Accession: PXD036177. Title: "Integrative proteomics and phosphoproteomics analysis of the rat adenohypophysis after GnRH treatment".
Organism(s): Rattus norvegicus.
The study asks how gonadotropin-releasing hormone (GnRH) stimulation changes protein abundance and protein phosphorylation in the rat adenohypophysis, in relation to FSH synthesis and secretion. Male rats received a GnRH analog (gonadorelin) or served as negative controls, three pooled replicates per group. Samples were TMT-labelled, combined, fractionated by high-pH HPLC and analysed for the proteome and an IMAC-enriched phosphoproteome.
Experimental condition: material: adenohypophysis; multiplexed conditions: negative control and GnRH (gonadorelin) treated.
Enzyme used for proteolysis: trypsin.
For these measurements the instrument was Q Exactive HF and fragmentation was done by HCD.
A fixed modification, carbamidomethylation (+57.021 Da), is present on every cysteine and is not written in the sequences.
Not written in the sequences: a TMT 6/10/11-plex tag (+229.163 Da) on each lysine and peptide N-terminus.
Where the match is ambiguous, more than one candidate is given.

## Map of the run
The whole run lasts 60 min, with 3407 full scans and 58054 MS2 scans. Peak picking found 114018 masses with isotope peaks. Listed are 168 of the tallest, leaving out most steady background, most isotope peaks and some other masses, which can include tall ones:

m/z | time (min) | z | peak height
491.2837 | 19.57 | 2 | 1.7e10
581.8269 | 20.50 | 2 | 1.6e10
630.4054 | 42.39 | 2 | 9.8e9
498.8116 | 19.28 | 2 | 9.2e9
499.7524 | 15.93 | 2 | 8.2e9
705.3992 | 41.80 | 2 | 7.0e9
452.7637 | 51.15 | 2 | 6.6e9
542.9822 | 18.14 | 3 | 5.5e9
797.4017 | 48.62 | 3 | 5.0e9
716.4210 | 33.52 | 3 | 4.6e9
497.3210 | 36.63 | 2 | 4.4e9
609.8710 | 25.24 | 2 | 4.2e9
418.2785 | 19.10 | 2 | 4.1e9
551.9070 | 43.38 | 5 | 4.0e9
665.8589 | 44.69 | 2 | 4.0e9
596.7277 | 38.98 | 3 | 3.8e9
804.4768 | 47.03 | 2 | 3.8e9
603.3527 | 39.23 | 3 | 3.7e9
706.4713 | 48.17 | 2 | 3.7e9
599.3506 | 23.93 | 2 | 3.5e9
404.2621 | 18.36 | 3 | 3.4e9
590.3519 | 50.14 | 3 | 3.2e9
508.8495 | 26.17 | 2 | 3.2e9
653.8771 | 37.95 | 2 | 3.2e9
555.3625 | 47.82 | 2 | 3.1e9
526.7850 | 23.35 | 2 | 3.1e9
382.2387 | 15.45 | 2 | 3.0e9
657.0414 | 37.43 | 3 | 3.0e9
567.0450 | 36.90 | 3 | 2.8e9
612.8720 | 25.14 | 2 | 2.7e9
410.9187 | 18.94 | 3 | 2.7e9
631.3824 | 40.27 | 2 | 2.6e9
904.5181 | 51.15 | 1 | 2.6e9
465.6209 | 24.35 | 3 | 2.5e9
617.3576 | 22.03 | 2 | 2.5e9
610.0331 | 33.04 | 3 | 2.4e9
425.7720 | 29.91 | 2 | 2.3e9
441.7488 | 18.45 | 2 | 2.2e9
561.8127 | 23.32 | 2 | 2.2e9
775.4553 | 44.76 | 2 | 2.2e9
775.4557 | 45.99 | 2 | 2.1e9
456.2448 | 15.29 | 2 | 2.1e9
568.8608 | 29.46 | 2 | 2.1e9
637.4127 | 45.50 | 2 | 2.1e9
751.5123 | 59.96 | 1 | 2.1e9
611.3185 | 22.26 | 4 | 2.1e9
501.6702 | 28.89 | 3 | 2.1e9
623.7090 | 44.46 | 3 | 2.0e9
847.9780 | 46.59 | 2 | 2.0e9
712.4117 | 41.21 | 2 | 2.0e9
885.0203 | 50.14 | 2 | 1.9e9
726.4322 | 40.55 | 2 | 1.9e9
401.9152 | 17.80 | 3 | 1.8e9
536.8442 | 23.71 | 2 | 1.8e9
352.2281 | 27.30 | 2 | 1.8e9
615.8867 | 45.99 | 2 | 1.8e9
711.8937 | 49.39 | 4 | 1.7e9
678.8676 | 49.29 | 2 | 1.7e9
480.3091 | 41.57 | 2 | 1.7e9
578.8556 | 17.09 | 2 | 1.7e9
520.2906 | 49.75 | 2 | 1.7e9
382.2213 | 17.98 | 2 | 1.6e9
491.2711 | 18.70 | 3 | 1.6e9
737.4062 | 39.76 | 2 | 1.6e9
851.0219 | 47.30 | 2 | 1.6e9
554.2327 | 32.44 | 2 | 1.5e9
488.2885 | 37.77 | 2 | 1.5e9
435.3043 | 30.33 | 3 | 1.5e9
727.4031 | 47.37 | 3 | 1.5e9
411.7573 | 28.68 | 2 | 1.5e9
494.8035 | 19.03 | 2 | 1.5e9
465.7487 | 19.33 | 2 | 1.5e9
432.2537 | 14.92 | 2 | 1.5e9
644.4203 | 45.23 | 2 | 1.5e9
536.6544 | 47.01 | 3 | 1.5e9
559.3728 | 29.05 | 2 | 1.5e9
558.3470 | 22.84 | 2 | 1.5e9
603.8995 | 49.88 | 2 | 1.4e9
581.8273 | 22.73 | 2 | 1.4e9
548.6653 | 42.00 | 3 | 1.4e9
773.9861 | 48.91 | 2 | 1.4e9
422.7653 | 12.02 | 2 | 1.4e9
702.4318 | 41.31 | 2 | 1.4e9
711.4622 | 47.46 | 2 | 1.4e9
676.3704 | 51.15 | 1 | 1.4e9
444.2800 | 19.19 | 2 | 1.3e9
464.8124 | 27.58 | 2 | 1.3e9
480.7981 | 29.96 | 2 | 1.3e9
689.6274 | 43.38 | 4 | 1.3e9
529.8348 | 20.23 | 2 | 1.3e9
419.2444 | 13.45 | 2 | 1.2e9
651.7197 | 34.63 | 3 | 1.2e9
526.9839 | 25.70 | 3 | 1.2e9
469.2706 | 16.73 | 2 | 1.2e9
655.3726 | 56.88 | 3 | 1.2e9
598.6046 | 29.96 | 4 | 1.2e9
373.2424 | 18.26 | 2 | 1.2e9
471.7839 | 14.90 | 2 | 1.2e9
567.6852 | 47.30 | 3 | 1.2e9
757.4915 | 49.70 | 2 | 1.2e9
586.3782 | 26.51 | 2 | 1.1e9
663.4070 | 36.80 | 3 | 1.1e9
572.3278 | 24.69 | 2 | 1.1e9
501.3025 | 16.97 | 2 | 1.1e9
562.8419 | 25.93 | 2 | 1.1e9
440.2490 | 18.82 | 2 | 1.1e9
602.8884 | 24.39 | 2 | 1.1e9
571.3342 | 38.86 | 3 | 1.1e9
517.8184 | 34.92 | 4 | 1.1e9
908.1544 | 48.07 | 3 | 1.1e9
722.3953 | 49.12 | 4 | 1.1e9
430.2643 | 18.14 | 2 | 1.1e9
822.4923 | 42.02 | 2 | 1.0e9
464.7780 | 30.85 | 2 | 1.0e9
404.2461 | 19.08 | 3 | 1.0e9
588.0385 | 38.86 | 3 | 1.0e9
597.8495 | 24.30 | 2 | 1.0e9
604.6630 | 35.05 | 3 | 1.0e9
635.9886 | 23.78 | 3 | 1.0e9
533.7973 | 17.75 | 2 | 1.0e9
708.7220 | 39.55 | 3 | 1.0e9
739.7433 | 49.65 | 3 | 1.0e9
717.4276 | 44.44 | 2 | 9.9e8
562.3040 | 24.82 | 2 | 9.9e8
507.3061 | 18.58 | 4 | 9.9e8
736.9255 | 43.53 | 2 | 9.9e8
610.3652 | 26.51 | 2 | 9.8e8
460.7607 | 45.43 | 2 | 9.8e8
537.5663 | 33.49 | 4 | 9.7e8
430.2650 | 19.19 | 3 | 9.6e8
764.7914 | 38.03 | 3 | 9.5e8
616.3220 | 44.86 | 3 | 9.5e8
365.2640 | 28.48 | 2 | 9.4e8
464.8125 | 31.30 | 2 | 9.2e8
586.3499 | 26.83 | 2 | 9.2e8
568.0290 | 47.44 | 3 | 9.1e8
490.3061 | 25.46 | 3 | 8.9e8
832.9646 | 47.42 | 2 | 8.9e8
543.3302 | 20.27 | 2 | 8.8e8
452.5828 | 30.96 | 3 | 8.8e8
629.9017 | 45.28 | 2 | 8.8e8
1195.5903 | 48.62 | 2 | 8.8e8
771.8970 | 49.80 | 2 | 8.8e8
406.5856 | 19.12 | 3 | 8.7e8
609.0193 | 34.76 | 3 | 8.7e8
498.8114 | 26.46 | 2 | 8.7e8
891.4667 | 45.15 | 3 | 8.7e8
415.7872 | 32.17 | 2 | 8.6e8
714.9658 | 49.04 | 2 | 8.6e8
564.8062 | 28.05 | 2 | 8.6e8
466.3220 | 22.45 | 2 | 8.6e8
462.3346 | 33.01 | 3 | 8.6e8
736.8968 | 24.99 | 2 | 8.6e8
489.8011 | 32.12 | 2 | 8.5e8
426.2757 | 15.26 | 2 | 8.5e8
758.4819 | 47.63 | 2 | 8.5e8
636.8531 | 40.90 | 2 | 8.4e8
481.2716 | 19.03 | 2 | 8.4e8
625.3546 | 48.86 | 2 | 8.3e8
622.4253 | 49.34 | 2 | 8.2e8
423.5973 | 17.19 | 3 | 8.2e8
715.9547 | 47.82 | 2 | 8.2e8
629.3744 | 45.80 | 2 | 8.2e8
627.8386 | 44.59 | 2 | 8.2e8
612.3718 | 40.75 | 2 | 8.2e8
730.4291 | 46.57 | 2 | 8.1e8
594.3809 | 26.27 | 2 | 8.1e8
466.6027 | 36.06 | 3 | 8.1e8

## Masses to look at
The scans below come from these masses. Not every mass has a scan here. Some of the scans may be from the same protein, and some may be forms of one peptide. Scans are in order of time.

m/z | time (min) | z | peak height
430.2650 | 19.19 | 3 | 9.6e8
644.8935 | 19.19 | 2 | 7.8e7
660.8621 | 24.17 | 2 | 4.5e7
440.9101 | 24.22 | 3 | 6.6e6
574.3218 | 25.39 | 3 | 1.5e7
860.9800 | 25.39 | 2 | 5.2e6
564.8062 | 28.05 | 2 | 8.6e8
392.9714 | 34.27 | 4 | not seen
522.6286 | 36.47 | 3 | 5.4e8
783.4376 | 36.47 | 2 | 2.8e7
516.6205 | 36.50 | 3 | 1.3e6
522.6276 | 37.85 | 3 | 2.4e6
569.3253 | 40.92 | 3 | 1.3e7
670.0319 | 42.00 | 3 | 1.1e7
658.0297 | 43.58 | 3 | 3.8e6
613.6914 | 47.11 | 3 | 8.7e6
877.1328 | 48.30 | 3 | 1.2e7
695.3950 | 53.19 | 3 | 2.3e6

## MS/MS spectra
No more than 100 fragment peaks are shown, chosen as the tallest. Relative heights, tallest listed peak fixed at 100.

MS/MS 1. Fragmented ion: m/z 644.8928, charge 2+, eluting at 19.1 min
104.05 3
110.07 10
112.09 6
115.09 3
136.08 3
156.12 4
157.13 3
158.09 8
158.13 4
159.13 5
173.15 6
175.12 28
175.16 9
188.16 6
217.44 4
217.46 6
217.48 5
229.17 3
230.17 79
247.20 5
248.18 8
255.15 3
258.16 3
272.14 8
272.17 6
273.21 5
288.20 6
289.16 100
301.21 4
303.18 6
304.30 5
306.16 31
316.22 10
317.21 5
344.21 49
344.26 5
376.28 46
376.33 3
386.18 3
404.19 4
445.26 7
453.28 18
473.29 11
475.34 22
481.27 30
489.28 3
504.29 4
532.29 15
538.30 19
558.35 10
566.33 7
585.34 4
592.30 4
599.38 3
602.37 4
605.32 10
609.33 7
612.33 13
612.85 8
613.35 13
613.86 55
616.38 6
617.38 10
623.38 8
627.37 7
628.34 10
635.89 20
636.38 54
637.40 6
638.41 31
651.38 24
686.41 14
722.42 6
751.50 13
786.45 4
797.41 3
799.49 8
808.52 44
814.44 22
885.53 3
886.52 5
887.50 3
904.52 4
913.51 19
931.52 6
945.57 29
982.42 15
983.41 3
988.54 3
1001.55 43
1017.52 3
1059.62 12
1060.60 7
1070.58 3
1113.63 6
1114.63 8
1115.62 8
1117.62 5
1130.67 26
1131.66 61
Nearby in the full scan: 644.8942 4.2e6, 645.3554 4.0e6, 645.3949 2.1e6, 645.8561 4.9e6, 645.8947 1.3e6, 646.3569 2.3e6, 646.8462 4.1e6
Ion assignments:
376.28 y1 +K
475.34 y2 +V
638.41 y3 +Y
751.50 y4 +L
808.52 y5 +G
945.57 y6 +H
473.29 y6^2
344.21 b1 +N
481.27 b2 +H
538.30 b3 +G
651.38 b4 +L
814.44 b5 +Y
913.51 b6 +V
797.41 b5-NH3
316.22 a1
453.28 a2
623.38 a4
635.89 parent-H2O^2
636.38 parent-NH3^2
110.07 imm. H
136.08 imm. Y
230.17 tag ion
Best match: NHGLYVK [99%]

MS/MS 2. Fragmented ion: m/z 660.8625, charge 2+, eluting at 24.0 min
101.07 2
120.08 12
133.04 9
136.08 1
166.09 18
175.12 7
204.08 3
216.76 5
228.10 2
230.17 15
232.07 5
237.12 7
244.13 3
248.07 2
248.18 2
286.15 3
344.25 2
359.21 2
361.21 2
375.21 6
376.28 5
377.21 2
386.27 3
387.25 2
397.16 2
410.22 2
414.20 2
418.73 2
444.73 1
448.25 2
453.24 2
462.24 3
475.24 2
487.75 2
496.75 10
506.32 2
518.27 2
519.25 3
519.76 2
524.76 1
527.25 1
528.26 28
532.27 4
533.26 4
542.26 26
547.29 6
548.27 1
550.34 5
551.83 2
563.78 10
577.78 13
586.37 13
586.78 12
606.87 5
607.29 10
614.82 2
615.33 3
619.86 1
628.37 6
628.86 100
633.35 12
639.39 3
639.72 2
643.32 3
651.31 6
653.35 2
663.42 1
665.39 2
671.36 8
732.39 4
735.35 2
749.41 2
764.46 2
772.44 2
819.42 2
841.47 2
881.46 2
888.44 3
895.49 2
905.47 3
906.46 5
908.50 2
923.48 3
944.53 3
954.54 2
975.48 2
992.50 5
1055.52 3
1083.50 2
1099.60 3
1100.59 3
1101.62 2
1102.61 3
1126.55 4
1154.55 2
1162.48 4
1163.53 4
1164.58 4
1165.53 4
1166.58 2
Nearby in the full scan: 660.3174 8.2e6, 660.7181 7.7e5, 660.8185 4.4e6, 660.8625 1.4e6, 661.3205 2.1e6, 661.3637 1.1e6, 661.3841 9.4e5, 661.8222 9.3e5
Ion assignments:
175.12 y1 +R
586.37 y5
772.44 y7 +AD
944.53 y9 +AT
377.21 b1 +M[Oxidation]
448.25 b2 +A
735.35 b5 +TAD
905.47 b7 +GL
286.15 y2-NH3
671.36 b5-CH4SO
841.47 b7-CH4SO
628.86 parent-CH4SO^2
101.07 imm. Q
230.17 tag ion
Best match: M[Oxidation]ATADGLIQR [65%]

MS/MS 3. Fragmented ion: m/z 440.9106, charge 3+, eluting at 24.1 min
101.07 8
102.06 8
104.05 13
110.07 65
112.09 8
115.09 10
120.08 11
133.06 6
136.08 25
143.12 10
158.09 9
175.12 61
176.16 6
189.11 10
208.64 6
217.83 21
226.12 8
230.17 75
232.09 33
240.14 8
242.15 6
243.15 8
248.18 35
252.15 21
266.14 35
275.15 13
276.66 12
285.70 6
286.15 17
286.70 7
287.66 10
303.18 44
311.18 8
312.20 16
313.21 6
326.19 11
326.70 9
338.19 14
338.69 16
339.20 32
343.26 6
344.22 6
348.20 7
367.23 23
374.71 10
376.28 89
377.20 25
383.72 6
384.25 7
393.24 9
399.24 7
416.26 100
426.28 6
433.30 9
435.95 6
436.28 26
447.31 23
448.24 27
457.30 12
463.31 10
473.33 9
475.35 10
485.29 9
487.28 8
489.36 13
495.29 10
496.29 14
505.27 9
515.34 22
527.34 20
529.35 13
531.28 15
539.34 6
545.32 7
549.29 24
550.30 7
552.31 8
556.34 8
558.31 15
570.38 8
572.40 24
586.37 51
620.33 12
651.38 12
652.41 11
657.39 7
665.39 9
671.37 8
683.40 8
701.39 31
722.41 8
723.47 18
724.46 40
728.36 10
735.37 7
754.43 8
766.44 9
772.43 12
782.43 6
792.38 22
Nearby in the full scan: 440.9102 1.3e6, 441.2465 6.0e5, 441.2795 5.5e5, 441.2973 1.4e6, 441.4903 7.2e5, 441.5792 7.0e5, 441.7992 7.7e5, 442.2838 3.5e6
Ion assignments:
175.12 y1 +R
303.18 y2 +Q
416.26 y3 +I
208.64 y3^2
529.35 y4 +L
586.37 y5 +G
701.39 y6 +D
772.43 y7 +A
377.20 b1 +M[Oxidation]
448.24 b2 +A
549.29 b3 +T
620.33 b4 +A
792.38 b6 +DG
158.09 y1-NH3
286.15 y2-NH3
399.24 y3-NH3
754.43 y7-H2O
384.25 b2-CH4SO
485.29 b3-CH4SO
531.28 b3-H2O
101.07 imm. Q
104.05 imm. M
112.09 imm. R-NH3
230.17 tag ion
Best match: M[Oxidation]ATADGLIQR [99%]

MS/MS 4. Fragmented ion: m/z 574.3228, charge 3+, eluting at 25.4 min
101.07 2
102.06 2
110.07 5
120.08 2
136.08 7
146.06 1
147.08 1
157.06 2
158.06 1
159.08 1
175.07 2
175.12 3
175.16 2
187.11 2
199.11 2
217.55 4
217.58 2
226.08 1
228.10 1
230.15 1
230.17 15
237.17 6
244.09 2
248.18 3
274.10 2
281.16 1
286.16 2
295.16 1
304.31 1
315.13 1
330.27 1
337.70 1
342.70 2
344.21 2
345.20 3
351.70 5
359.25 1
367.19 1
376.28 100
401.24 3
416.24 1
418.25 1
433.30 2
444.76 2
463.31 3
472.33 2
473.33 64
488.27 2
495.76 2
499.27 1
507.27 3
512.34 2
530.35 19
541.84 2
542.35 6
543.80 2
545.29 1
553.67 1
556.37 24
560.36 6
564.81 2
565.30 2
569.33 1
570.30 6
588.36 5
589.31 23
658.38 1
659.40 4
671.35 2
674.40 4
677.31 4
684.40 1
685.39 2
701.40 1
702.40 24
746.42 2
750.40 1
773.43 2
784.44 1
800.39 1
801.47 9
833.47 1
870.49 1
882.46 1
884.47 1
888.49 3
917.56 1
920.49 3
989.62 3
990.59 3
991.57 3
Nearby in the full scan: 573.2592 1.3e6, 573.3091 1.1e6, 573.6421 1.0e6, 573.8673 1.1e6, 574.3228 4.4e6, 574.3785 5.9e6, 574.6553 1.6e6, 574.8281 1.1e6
Ion assignments:
376.28 y1 +K
473.33 y2 +P
237.17 y2^2
588.36 y3 +D
659.40 y4 +A
746.42 y5 +S
833.47 y6 +S
920.49 y7 +S
488.27 b3 +SGN
589.31 b4 +T
702.40 b5 +L
801.47 b6 +V
888.49 b7 +S
359.25 y1-NH3
684.40 b5-H2O
784.44 b6-NH3
870.49 b7-H2O
674.40 a5
147.08 int(SS-CO)
157.06 int(SS-H2O)
159.08 int(SA)
175.07 int(SS)
187.11 int(VS)
274.10 int(SAD)
401.24 int(TLVS)
230.17 tag ion
Best match: SGNTLVSSSADPK [99%]

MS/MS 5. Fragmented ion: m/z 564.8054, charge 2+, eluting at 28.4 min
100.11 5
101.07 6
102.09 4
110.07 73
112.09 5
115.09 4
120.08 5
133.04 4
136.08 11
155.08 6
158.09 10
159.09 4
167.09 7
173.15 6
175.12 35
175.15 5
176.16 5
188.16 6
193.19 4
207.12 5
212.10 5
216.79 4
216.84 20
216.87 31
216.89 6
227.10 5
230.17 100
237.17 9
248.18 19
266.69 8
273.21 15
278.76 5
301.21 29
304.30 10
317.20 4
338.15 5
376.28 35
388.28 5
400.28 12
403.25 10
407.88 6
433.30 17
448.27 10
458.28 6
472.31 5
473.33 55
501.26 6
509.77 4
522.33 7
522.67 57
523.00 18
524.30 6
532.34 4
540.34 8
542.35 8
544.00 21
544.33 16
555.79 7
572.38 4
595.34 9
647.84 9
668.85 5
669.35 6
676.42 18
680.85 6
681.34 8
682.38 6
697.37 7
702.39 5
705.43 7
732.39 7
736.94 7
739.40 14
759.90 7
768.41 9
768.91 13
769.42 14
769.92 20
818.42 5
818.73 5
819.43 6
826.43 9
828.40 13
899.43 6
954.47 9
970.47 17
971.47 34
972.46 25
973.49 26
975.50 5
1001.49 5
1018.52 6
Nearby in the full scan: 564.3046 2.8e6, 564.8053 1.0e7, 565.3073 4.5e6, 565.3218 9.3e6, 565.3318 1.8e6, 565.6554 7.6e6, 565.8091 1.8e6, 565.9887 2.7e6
Ion assignments:
175.12 y1 +R
681.34 y6
828.40 y7 +F
301.21 b1 +A
448.27 b2 +F
595.34 b3 +F
682.38 b4 +S
739.40 b5 +G
826.43 b6 +S
158.09 y1-NH3
273.21 a1
555.79 parent-H2O^2
101.07 imm. Q
112.09 imm. R-NH3
120.08 imm. F
230.17 tag ion
Best match: AFFSGSQR [99%]

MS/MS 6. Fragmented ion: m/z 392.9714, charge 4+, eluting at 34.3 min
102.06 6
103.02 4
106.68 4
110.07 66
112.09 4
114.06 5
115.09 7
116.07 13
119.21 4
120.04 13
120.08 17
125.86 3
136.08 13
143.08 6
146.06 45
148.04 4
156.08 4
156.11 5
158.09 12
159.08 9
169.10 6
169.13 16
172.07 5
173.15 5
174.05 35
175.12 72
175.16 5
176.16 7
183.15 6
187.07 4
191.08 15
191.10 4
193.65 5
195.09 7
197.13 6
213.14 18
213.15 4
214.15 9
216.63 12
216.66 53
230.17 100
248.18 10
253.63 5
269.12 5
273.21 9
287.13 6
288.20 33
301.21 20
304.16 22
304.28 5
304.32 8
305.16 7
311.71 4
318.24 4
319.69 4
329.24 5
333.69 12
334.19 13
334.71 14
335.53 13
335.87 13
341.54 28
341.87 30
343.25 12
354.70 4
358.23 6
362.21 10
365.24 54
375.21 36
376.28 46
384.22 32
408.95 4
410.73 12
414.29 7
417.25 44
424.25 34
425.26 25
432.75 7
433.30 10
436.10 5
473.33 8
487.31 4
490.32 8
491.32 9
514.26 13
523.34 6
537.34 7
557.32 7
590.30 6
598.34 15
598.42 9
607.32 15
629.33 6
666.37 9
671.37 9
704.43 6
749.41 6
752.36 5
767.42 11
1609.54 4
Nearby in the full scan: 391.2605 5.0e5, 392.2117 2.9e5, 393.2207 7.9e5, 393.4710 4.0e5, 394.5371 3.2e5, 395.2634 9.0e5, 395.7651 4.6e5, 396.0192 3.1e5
Ion assignments:
175.12 y1 +R
304.16 y2 +E
417.25 y3 +I
424.25 b2 +GH
537.34 b3 +L
666.37 b4 +E
333.69 b4^2
767.42 b5 +T
384.22 b5^2
432.75 b6^2 +P
158.09 y1-NH3
287.13 y2-NH3
749.41 b5-H2O
375.21 b5-H2O^2
102.06 imm. E
110.07 imm. H
112.09 imm. R-NH3
230.17 tag ion
334.19 b4^2+i
Best match: GHLETPVWIER selected as M+3 [90%]

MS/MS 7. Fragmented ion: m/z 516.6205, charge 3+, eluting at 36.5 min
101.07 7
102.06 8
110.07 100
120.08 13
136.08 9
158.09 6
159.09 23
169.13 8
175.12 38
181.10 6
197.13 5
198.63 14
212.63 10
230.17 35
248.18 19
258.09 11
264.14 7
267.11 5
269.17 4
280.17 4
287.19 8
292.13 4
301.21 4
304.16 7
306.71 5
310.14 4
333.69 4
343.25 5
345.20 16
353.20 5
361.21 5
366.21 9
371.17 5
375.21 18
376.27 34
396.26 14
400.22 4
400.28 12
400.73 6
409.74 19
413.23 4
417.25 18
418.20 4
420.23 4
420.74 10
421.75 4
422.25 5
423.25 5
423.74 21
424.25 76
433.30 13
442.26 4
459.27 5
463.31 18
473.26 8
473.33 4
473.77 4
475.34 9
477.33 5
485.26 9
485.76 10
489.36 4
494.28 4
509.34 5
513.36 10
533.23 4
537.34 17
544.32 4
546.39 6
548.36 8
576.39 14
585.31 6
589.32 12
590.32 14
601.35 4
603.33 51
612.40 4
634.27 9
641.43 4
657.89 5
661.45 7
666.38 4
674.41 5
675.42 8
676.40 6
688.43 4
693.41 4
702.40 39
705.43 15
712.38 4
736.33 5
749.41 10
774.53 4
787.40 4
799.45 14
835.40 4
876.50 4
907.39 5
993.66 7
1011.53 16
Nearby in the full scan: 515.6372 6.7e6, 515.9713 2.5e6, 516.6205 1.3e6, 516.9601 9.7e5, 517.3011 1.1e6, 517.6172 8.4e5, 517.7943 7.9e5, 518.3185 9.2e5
Ion assignments:
175.12 y1 +R
304.16 y2 +E
417.25 y3 +I
603.33 y4 +W
702.40 y5 +V
799.45 y6 +P
400.22 y6^2
1011.53 y8 +ET[Dehydrated]
287.19 b1 +G
424.25 b2 +H
212.63 b2^2
537.34 b3 +L
269.17 b3^2
666.38 b4 +E
333.69 b4^2
749.41 b5 +T[Dehydrated]
375.21 b5^2
423.74 b6^2 +P
158.09 y1-NH3
366.21 b5-H2O^2
396.26 a2
509.34 a3
169.13 int(PV-CO)
181.10 int(T[Dehydrated]P)
197.13 int(PV)
280.17 int(T[Dehydrated]PV)
292.13 int(ET[Dehydrated]P-H2O)
310.14 int(ET[Dehydrated]P)
102.06 imm. E
110.07 imm. H
159.09 imm. W
230.17 tag ion
Best match: GHLET[Dehydrated]PVWIER [90%]

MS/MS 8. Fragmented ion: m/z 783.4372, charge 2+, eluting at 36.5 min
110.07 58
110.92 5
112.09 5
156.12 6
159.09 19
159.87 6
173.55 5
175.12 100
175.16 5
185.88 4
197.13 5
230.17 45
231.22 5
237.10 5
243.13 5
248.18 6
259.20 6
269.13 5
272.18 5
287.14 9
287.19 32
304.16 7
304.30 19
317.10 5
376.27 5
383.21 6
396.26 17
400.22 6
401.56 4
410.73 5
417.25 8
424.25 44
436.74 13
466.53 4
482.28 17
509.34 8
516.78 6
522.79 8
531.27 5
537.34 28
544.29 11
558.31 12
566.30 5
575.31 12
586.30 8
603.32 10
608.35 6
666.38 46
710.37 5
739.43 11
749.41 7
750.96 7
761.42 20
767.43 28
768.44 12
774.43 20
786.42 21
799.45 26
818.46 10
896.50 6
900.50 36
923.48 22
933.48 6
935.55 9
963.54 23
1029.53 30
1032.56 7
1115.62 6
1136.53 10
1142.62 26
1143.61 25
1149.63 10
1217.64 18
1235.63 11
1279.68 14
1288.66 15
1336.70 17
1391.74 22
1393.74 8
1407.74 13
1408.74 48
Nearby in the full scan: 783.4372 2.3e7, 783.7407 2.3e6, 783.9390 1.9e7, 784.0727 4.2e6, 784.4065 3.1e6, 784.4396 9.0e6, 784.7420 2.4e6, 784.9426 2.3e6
Relative to scan 7, this peptide measures about 18.02 Da heavier. Shared peaks include scan 7's b3, b4, y1, y2, y3, y4, y6 and y6^2. Shifted by that mass: scan 7's b5 to 767.43, y8 to 1029.53.
Ion assignments:
175.12 y1 +R
304.16 y2 +E
417.25 y3 +I
603.32 y4 +W
799.45 y6 +PV
400.22 y6^2
900.50 y7 +T
1029.53 y8 +E
1142.62 y9 +L
1279.68 y10 +H
287.19 b1 +G
424.25 b2 +H
537.34 b3 +L
666.38 b4 +E
767.43 b5 +T
963.54 b7 +PV
482.28 b7^2
1149.63 b8 +W
575.31 b8^2
1391.74 b10 +IE
287.14 y2-NH3
586.30 y4-NH3
749.41 b5-H2O
259.20 a1
396.26 a2
509.34 a3
739.43 a5
935.55 a7
774.43 parent-H2O^2
197.13 int(PV)
383.21 int(PVW)
110.07 imm. H
112.09 imm. R-NH3
159.09 imm. W
230.17 tag ion
Best match: GHLETPVWIER [99%]

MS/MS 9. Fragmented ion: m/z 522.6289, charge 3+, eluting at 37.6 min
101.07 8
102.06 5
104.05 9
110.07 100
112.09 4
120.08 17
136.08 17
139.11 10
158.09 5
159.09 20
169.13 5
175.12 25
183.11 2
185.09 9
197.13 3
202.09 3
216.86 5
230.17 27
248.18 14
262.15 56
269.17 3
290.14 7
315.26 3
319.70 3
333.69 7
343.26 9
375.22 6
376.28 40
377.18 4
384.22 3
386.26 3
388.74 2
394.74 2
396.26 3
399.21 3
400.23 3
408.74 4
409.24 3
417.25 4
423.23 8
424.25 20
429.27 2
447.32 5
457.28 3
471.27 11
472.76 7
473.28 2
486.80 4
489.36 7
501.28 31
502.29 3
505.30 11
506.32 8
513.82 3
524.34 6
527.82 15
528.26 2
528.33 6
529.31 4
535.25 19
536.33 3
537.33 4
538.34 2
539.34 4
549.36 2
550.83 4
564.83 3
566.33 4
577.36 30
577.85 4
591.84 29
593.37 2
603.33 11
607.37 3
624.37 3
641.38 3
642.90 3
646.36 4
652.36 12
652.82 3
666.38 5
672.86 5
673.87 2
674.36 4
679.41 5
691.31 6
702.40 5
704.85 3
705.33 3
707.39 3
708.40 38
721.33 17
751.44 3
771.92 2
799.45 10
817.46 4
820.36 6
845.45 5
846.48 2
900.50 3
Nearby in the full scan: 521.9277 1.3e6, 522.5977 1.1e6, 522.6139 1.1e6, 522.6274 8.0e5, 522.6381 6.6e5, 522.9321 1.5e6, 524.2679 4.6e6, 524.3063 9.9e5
The same neutral mass as scan 8, in a different charge state. The peaks in common include that scan's b3, b4, y1, y3, y4, y6, y6^2 and y7.
Ion assignments:
175.12 y1 +R
417.25 y3 +IE
603.33 y4 +W
702.40 y5 +V
799.45 y6 +P
400.23 y6^2
900.50 y7 +T
424.25 b2 +GH
537.33 b3 +L
269.17 b3^2
666.38 b4 +E
333.69 b4^2
384.22 b5^2 +T
158.09 y1-NH3
375.22 b5-H2O^2
846.48 b6-H2O
473.28 b7-H2O^2
396.26 a2
102.06 imm. E
110.07 imm. H
112.09 imm. R-NH3
159.09 imm. W
230.17 tag ion
Best match: GHLETPVWIER [99%]

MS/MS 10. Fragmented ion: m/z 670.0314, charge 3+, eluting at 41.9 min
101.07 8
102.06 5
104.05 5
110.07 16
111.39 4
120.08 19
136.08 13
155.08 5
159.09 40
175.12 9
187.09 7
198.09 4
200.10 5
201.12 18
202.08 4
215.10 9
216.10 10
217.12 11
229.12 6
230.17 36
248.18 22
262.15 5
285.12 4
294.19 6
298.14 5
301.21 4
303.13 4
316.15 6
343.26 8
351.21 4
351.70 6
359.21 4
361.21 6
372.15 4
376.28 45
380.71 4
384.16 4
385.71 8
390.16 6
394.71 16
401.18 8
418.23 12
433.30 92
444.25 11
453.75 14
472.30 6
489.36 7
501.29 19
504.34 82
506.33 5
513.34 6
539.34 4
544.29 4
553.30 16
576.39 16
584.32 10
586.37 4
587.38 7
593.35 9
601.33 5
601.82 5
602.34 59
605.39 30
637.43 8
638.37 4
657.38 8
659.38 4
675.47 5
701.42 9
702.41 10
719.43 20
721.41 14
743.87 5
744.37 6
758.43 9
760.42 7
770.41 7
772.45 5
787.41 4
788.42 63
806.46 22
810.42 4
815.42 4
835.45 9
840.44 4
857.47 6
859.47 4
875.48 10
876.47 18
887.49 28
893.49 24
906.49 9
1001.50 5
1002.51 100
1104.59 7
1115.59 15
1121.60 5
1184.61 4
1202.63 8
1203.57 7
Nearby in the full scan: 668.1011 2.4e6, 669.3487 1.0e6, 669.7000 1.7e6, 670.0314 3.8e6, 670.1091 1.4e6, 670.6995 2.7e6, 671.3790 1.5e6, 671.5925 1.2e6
Ion assignments:
376.28 y1 +K
433.30 y2 +G
504.34 y3 +A
605.39 y4 +T
719.43 y5 +N
806.46 y6 +S
893.49 y7 +S
1121.60 y9 +DI
301.21 b1 +A
501.29 b3 +AE
602.34 b4 +T
788.42 b5 +W
887.49 b6 +V
1002.51 b7 +D
1115.59 b8 +I
1202.63 b9 +S
587.38 y4-H2O
294.19 y4-H2O^2
701.42 y5-H2O
702.41 y5-NH3
351.21 y5-H2O^2
351.70 y5-NH3^2
875.48 y7-H2O
876.47 y7-NH3
810.42 y13-NH3^2
584.32 b4-H2O
770.41 b5-H2O
1184.61 b9-H2O
760.42 a5
198.09 int(NT-H2O)
201.12 int(IS)
202.08 int(SN)
215.10 int(VD)
216.10 int(NT)
229.12 int(DI)
285.12 int(SNT-H2O)
298.14 int(DIS-H2O)
303.13 int(SNT)
316.15 int(DIS)
390.16 int(SSNT)
401.18 int(WVD)
102.06 imm. E
159.09 imm. W
230.17 tag ion
Best match: AAETWVDISSNTAGK [99%]

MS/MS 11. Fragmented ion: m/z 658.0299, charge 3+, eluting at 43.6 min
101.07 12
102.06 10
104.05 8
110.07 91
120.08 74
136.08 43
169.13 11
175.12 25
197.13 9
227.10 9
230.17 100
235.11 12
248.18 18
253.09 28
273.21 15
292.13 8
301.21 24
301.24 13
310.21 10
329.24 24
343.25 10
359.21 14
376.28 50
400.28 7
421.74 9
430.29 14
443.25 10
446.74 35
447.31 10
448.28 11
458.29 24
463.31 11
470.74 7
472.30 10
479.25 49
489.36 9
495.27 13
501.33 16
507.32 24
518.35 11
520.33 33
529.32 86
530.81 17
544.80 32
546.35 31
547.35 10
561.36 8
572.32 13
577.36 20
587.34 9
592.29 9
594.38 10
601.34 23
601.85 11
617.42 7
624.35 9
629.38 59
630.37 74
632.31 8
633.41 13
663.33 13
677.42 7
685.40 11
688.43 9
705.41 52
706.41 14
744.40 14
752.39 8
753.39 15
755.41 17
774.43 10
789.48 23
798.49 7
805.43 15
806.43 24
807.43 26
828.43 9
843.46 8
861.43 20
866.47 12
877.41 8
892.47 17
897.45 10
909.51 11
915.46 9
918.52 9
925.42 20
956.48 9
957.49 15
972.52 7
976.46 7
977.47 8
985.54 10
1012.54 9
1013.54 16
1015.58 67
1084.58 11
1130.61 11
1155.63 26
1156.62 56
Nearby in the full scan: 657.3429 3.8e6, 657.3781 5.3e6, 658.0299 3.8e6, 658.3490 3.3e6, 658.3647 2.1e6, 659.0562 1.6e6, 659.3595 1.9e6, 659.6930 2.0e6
Ion assignments:
175.12 y1 +R
301.21 y5^2
688.43 y6 +S
789.48 y7 +T
918.52 y8 +E
1015.58 y9 +P
1130.61 y10 +D
343.25 b1 +L
430.29 b2 +S
577.36 b3 +F
705.41 b4 +Q
421.74 b5^2 +H
957.49 b6 +D
479.25 b6^2
592.29 b8^2 +PE
470.74 b6-NH3^2
677.42 a4
101.07 imm. Q
102.06 imm. E
110.07 imm. H
120.08 imm. F
230.17 tag ion
Best match: LSFQHDPETSVLTLR [99%]

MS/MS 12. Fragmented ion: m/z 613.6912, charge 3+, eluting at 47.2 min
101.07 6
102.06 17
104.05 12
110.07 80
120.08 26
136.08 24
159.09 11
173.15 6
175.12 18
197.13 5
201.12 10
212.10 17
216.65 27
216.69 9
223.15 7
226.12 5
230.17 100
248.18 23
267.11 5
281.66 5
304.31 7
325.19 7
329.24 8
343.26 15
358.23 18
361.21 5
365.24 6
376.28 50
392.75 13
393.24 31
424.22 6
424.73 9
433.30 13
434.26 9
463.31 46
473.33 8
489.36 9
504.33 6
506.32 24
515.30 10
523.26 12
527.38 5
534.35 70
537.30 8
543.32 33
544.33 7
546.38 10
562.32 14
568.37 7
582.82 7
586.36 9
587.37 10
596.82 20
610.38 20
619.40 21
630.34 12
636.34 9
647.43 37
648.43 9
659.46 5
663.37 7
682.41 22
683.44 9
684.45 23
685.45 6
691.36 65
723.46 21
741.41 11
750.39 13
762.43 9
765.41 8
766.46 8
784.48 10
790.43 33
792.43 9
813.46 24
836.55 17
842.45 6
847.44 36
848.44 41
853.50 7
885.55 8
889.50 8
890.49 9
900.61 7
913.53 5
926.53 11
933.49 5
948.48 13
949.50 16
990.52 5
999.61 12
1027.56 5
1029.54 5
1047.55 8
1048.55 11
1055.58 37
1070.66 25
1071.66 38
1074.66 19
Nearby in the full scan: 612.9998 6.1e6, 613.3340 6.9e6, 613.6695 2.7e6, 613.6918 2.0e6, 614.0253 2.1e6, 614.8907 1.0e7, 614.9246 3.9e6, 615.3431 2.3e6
Ion assignments:
376.28 y1 +K
463.31 y2 +S
534.35 y3 +A
647.43 y4 +L
784.48 y5 +H
392.75 y5^2
913.53 y6 +E
636.34 y9^2 +NML
741.41 y11^2 +PL
358.23 b1 +Q
568.37 b3 +PL
682.41 b4 +N
813.46 b5 +M
926.53 b6 +L
1055.58 b7 +E
596.82 b8^2 +H
223.15 y2-H2O^2
325.19 int(PLN)
101.07 imm. Q
102.06 imm. E
104.05 imm. M
110.07 imm. H
230.17 tag ion
Best match: QPLNMLEHLASK [99%]

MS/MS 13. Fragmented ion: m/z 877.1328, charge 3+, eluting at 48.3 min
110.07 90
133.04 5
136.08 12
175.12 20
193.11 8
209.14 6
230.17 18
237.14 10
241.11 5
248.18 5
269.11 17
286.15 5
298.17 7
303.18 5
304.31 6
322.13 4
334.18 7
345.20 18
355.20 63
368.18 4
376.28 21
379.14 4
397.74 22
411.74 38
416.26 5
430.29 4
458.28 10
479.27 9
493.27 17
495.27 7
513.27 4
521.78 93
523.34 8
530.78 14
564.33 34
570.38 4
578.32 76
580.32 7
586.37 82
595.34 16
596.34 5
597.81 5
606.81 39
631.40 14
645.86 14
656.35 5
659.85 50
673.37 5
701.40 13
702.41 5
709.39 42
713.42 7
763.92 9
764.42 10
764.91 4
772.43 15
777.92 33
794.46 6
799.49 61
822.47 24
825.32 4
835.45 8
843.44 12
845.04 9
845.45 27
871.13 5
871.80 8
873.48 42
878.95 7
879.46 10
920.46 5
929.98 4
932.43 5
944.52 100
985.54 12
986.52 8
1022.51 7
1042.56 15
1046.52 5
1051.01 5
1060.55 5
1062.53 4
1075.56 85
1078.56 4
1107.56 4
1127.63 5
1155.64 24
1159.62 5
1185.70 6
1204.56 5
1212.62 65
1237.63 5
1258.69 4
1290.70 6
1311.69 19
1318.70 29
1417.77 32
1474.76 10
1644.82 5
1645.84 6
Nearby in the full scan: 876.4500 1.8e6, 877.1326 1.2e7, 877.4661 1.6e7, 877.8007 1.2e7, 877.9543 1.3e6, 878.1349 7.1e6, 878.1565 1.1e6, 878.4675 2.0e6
Compared with scan 3, this peptide measures about 1308.67 Da heavier. The peaks in common include that scan's y1, y2, y3, y5, y6 and y7.
Ion assignments:
175.12 y1 +R
303.18 y2 +Q
416.26 y3 +I
586.37 y5 +GL
701.40 y6 +D
772.43 y7 +A
873.48 y8 +T
944.52 y9 +A
1075.56 y10 +M
1212.62 y11 +H
606.81 y11^2
1311.69 y12 +V
656.35 y12^2
1474.76 y13 +Y
345.20 b1 +D
458.28 b2 +I
595.34 b3 +H
298.17 b3^2
709.39 b4 +N
355.20 b4^2
822.47 b5 +I
411.74 b5^2
985.54 b6 +Y
493.27 b6^2
1042.56 b7 +G
521.78 b7^2
1155.64 b8 +L
578.32 b8^2
1318.70 b9 +Y
659.85 b9^2
1417.77 b10 +V
777.92 b11^2 +H
843.44 b12^2 +M
878.95 b13^2 +A
1022.51 b16^2 +TAD
1051.01 b17^2 +G
1107.56 b18^2 +L
286.15 y2-NH3
597.81 y11-H2O^2
513.27 b7-NH3^2
920.46 b14-H2O^2
430.29 a2
871.13 parent-H2O^3
209.14 int(VH-CO)
237.14 int(VH)
241.11 int(HM-CO)
269.11 int(HM)
334.18 int(IYG)
368.18 int(VHM)
110.07 imm. H
136.08 imm. Y
230.17 tag ion
879.46 b13^2+i
Best match: DIHNIYGLYVHMATADGLIQR [99%]

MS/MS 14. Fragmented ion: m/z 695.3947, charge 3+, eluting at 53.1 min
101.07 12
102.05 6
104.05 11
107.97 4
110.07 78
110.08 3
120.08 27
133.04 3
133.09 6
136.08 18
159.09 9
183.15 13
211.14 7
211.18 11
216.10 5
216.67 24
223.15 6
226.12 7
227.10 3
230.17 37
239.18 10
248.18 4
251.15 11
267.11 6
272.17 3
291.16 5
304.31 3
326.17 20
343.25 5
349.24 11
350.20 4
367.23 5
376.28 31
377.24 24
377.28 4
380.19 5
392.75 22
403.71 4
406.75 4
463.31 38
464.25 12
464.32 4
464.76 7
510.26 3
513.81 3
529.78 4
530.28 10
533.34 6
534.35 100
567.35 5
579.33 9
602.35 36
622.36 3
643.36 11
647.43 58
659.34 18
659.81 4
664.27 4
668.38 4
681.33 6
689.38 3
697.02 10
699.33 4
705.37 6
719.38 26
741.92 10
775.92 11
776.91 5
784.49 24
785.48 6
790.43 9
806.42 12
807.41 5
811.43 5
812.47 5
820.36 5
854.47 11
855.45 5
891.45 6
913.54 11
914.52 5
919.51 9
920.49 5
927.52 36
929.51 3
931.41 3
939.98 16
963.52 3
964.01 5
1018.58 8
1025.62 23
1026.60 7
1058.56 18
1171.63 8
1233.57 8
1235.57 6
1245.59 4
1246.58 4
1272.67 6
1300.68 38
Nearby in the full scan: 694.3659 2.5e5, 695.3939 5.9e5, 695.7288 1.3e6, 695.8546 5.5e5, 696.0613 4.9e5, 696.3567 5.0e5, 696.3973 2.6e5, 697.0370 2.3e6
Against scan 12, the neutral mass is about 245.11 Da heavier. Shared peaks include scan 12's y1, y2, y3, y4, y5, y5^2 and y6. Shifted by that mass, divided by the ion's charge: scan 12's b4 to 927.52 (b6 here), b5 to 1058.56 (b7 here), b6 to 1171.63 (b8 here), b7 to 1300.68 (b9 here), b8^2 to 719.38 (b10^2 here).
Ion assignments:
376.28 y1 +K
463.31 y2 +S
534.35 y3 +A
647.43 y4 +L
784.49 y5 +H
392.75 y5^2
913.54 y6 +E
513.81 y7^2 +L
579.33 y8^2 +M
741.92 y11^2 +PLN[Deamidated]
854.47 y13^2 +PQ
377.24 b1 +F
602.35 b3 +PQ
927.52 b6 +PLN[Deamidated]
1058.56 b7 +M
1171.63 b8 +L
1300.68 b9 +E
719.38 b10^2 +H
775.92 b11^2 +L
811.43 b12^2 +A
223.15 y2-H2O^2
349.24 a1
689.38 parent-H2O^3
183.15 int(PL-CO)
211.14 int(PL)
226.12 int(PQ)
251.15 int(HL)
267.11 int(EH)
326.17 int(PLN[Deamidated])
101.07 imm. Q
102.05 imm. E
104.05 imm. M
110.07 imm. H
120.08 imm. F
230.17 tag ion
Best match: FPQPLN[Deamidated]MLEHLASK [99%]

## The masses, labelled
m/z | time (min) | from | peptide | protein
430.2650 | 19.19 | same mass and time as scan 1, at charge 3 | NHGLYVK | Ganab
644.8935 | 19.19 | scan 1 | NHGLYVK | Ganab
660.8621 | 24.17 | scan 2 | M[Oxidation]ATADGLIQR (uncertain) | Ganab, if the peptide is right
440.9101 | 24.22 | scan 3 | M[Oxidation]ATADGLIQR | Ganab
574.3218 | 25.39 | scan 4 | SGNTLVSSSADPK | Ganab
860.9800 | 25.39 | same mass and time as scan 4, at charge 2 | SGNTLVSSSADPK | Ganab
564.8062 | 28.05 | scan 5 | AFFSGSQR | Ganab
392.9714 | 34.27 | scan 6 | GHLETPVWIER selected as M+3 | Ganab
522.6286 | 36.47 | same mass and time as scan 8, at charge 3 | GHLETPVWIER | Ganab
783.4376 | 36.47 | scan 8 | GHLETPVWIER | Ganab
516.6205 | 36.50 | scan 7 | GHLET[Dehydrated]PVWIER | Ganab
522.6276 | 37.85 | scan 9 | GHLETPVWIER | Ganab
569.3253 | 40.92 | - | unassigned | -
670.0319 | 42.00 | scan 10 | AAETWVDISSNTAGK | Ganab
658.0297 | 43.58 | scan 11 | LSFQHDPETSVLTLR | Ganab
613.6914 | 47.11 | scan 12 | QPLNMLEHLASK | Ganab
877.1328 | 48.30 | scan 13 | DIHNIYGLYVHMATADGLIQR | Ganab
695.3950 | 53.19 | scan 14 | FPQPLN[Deamidated]MLEHLASK | Ganab

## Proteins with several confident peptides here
- Scans 1, 3, 4, 5, 6, 7, 8, 9, 10, 11, 12, 13 and 14: 10 peptides of Glucosidase II alpha subunit (Ganab, D3ZAN3). These scans cover residues 340-354, 468-481, 507-513, 592-612, 625-632, 890-913 and 937-951 of its 966 residues. Scan 2 may belong here too.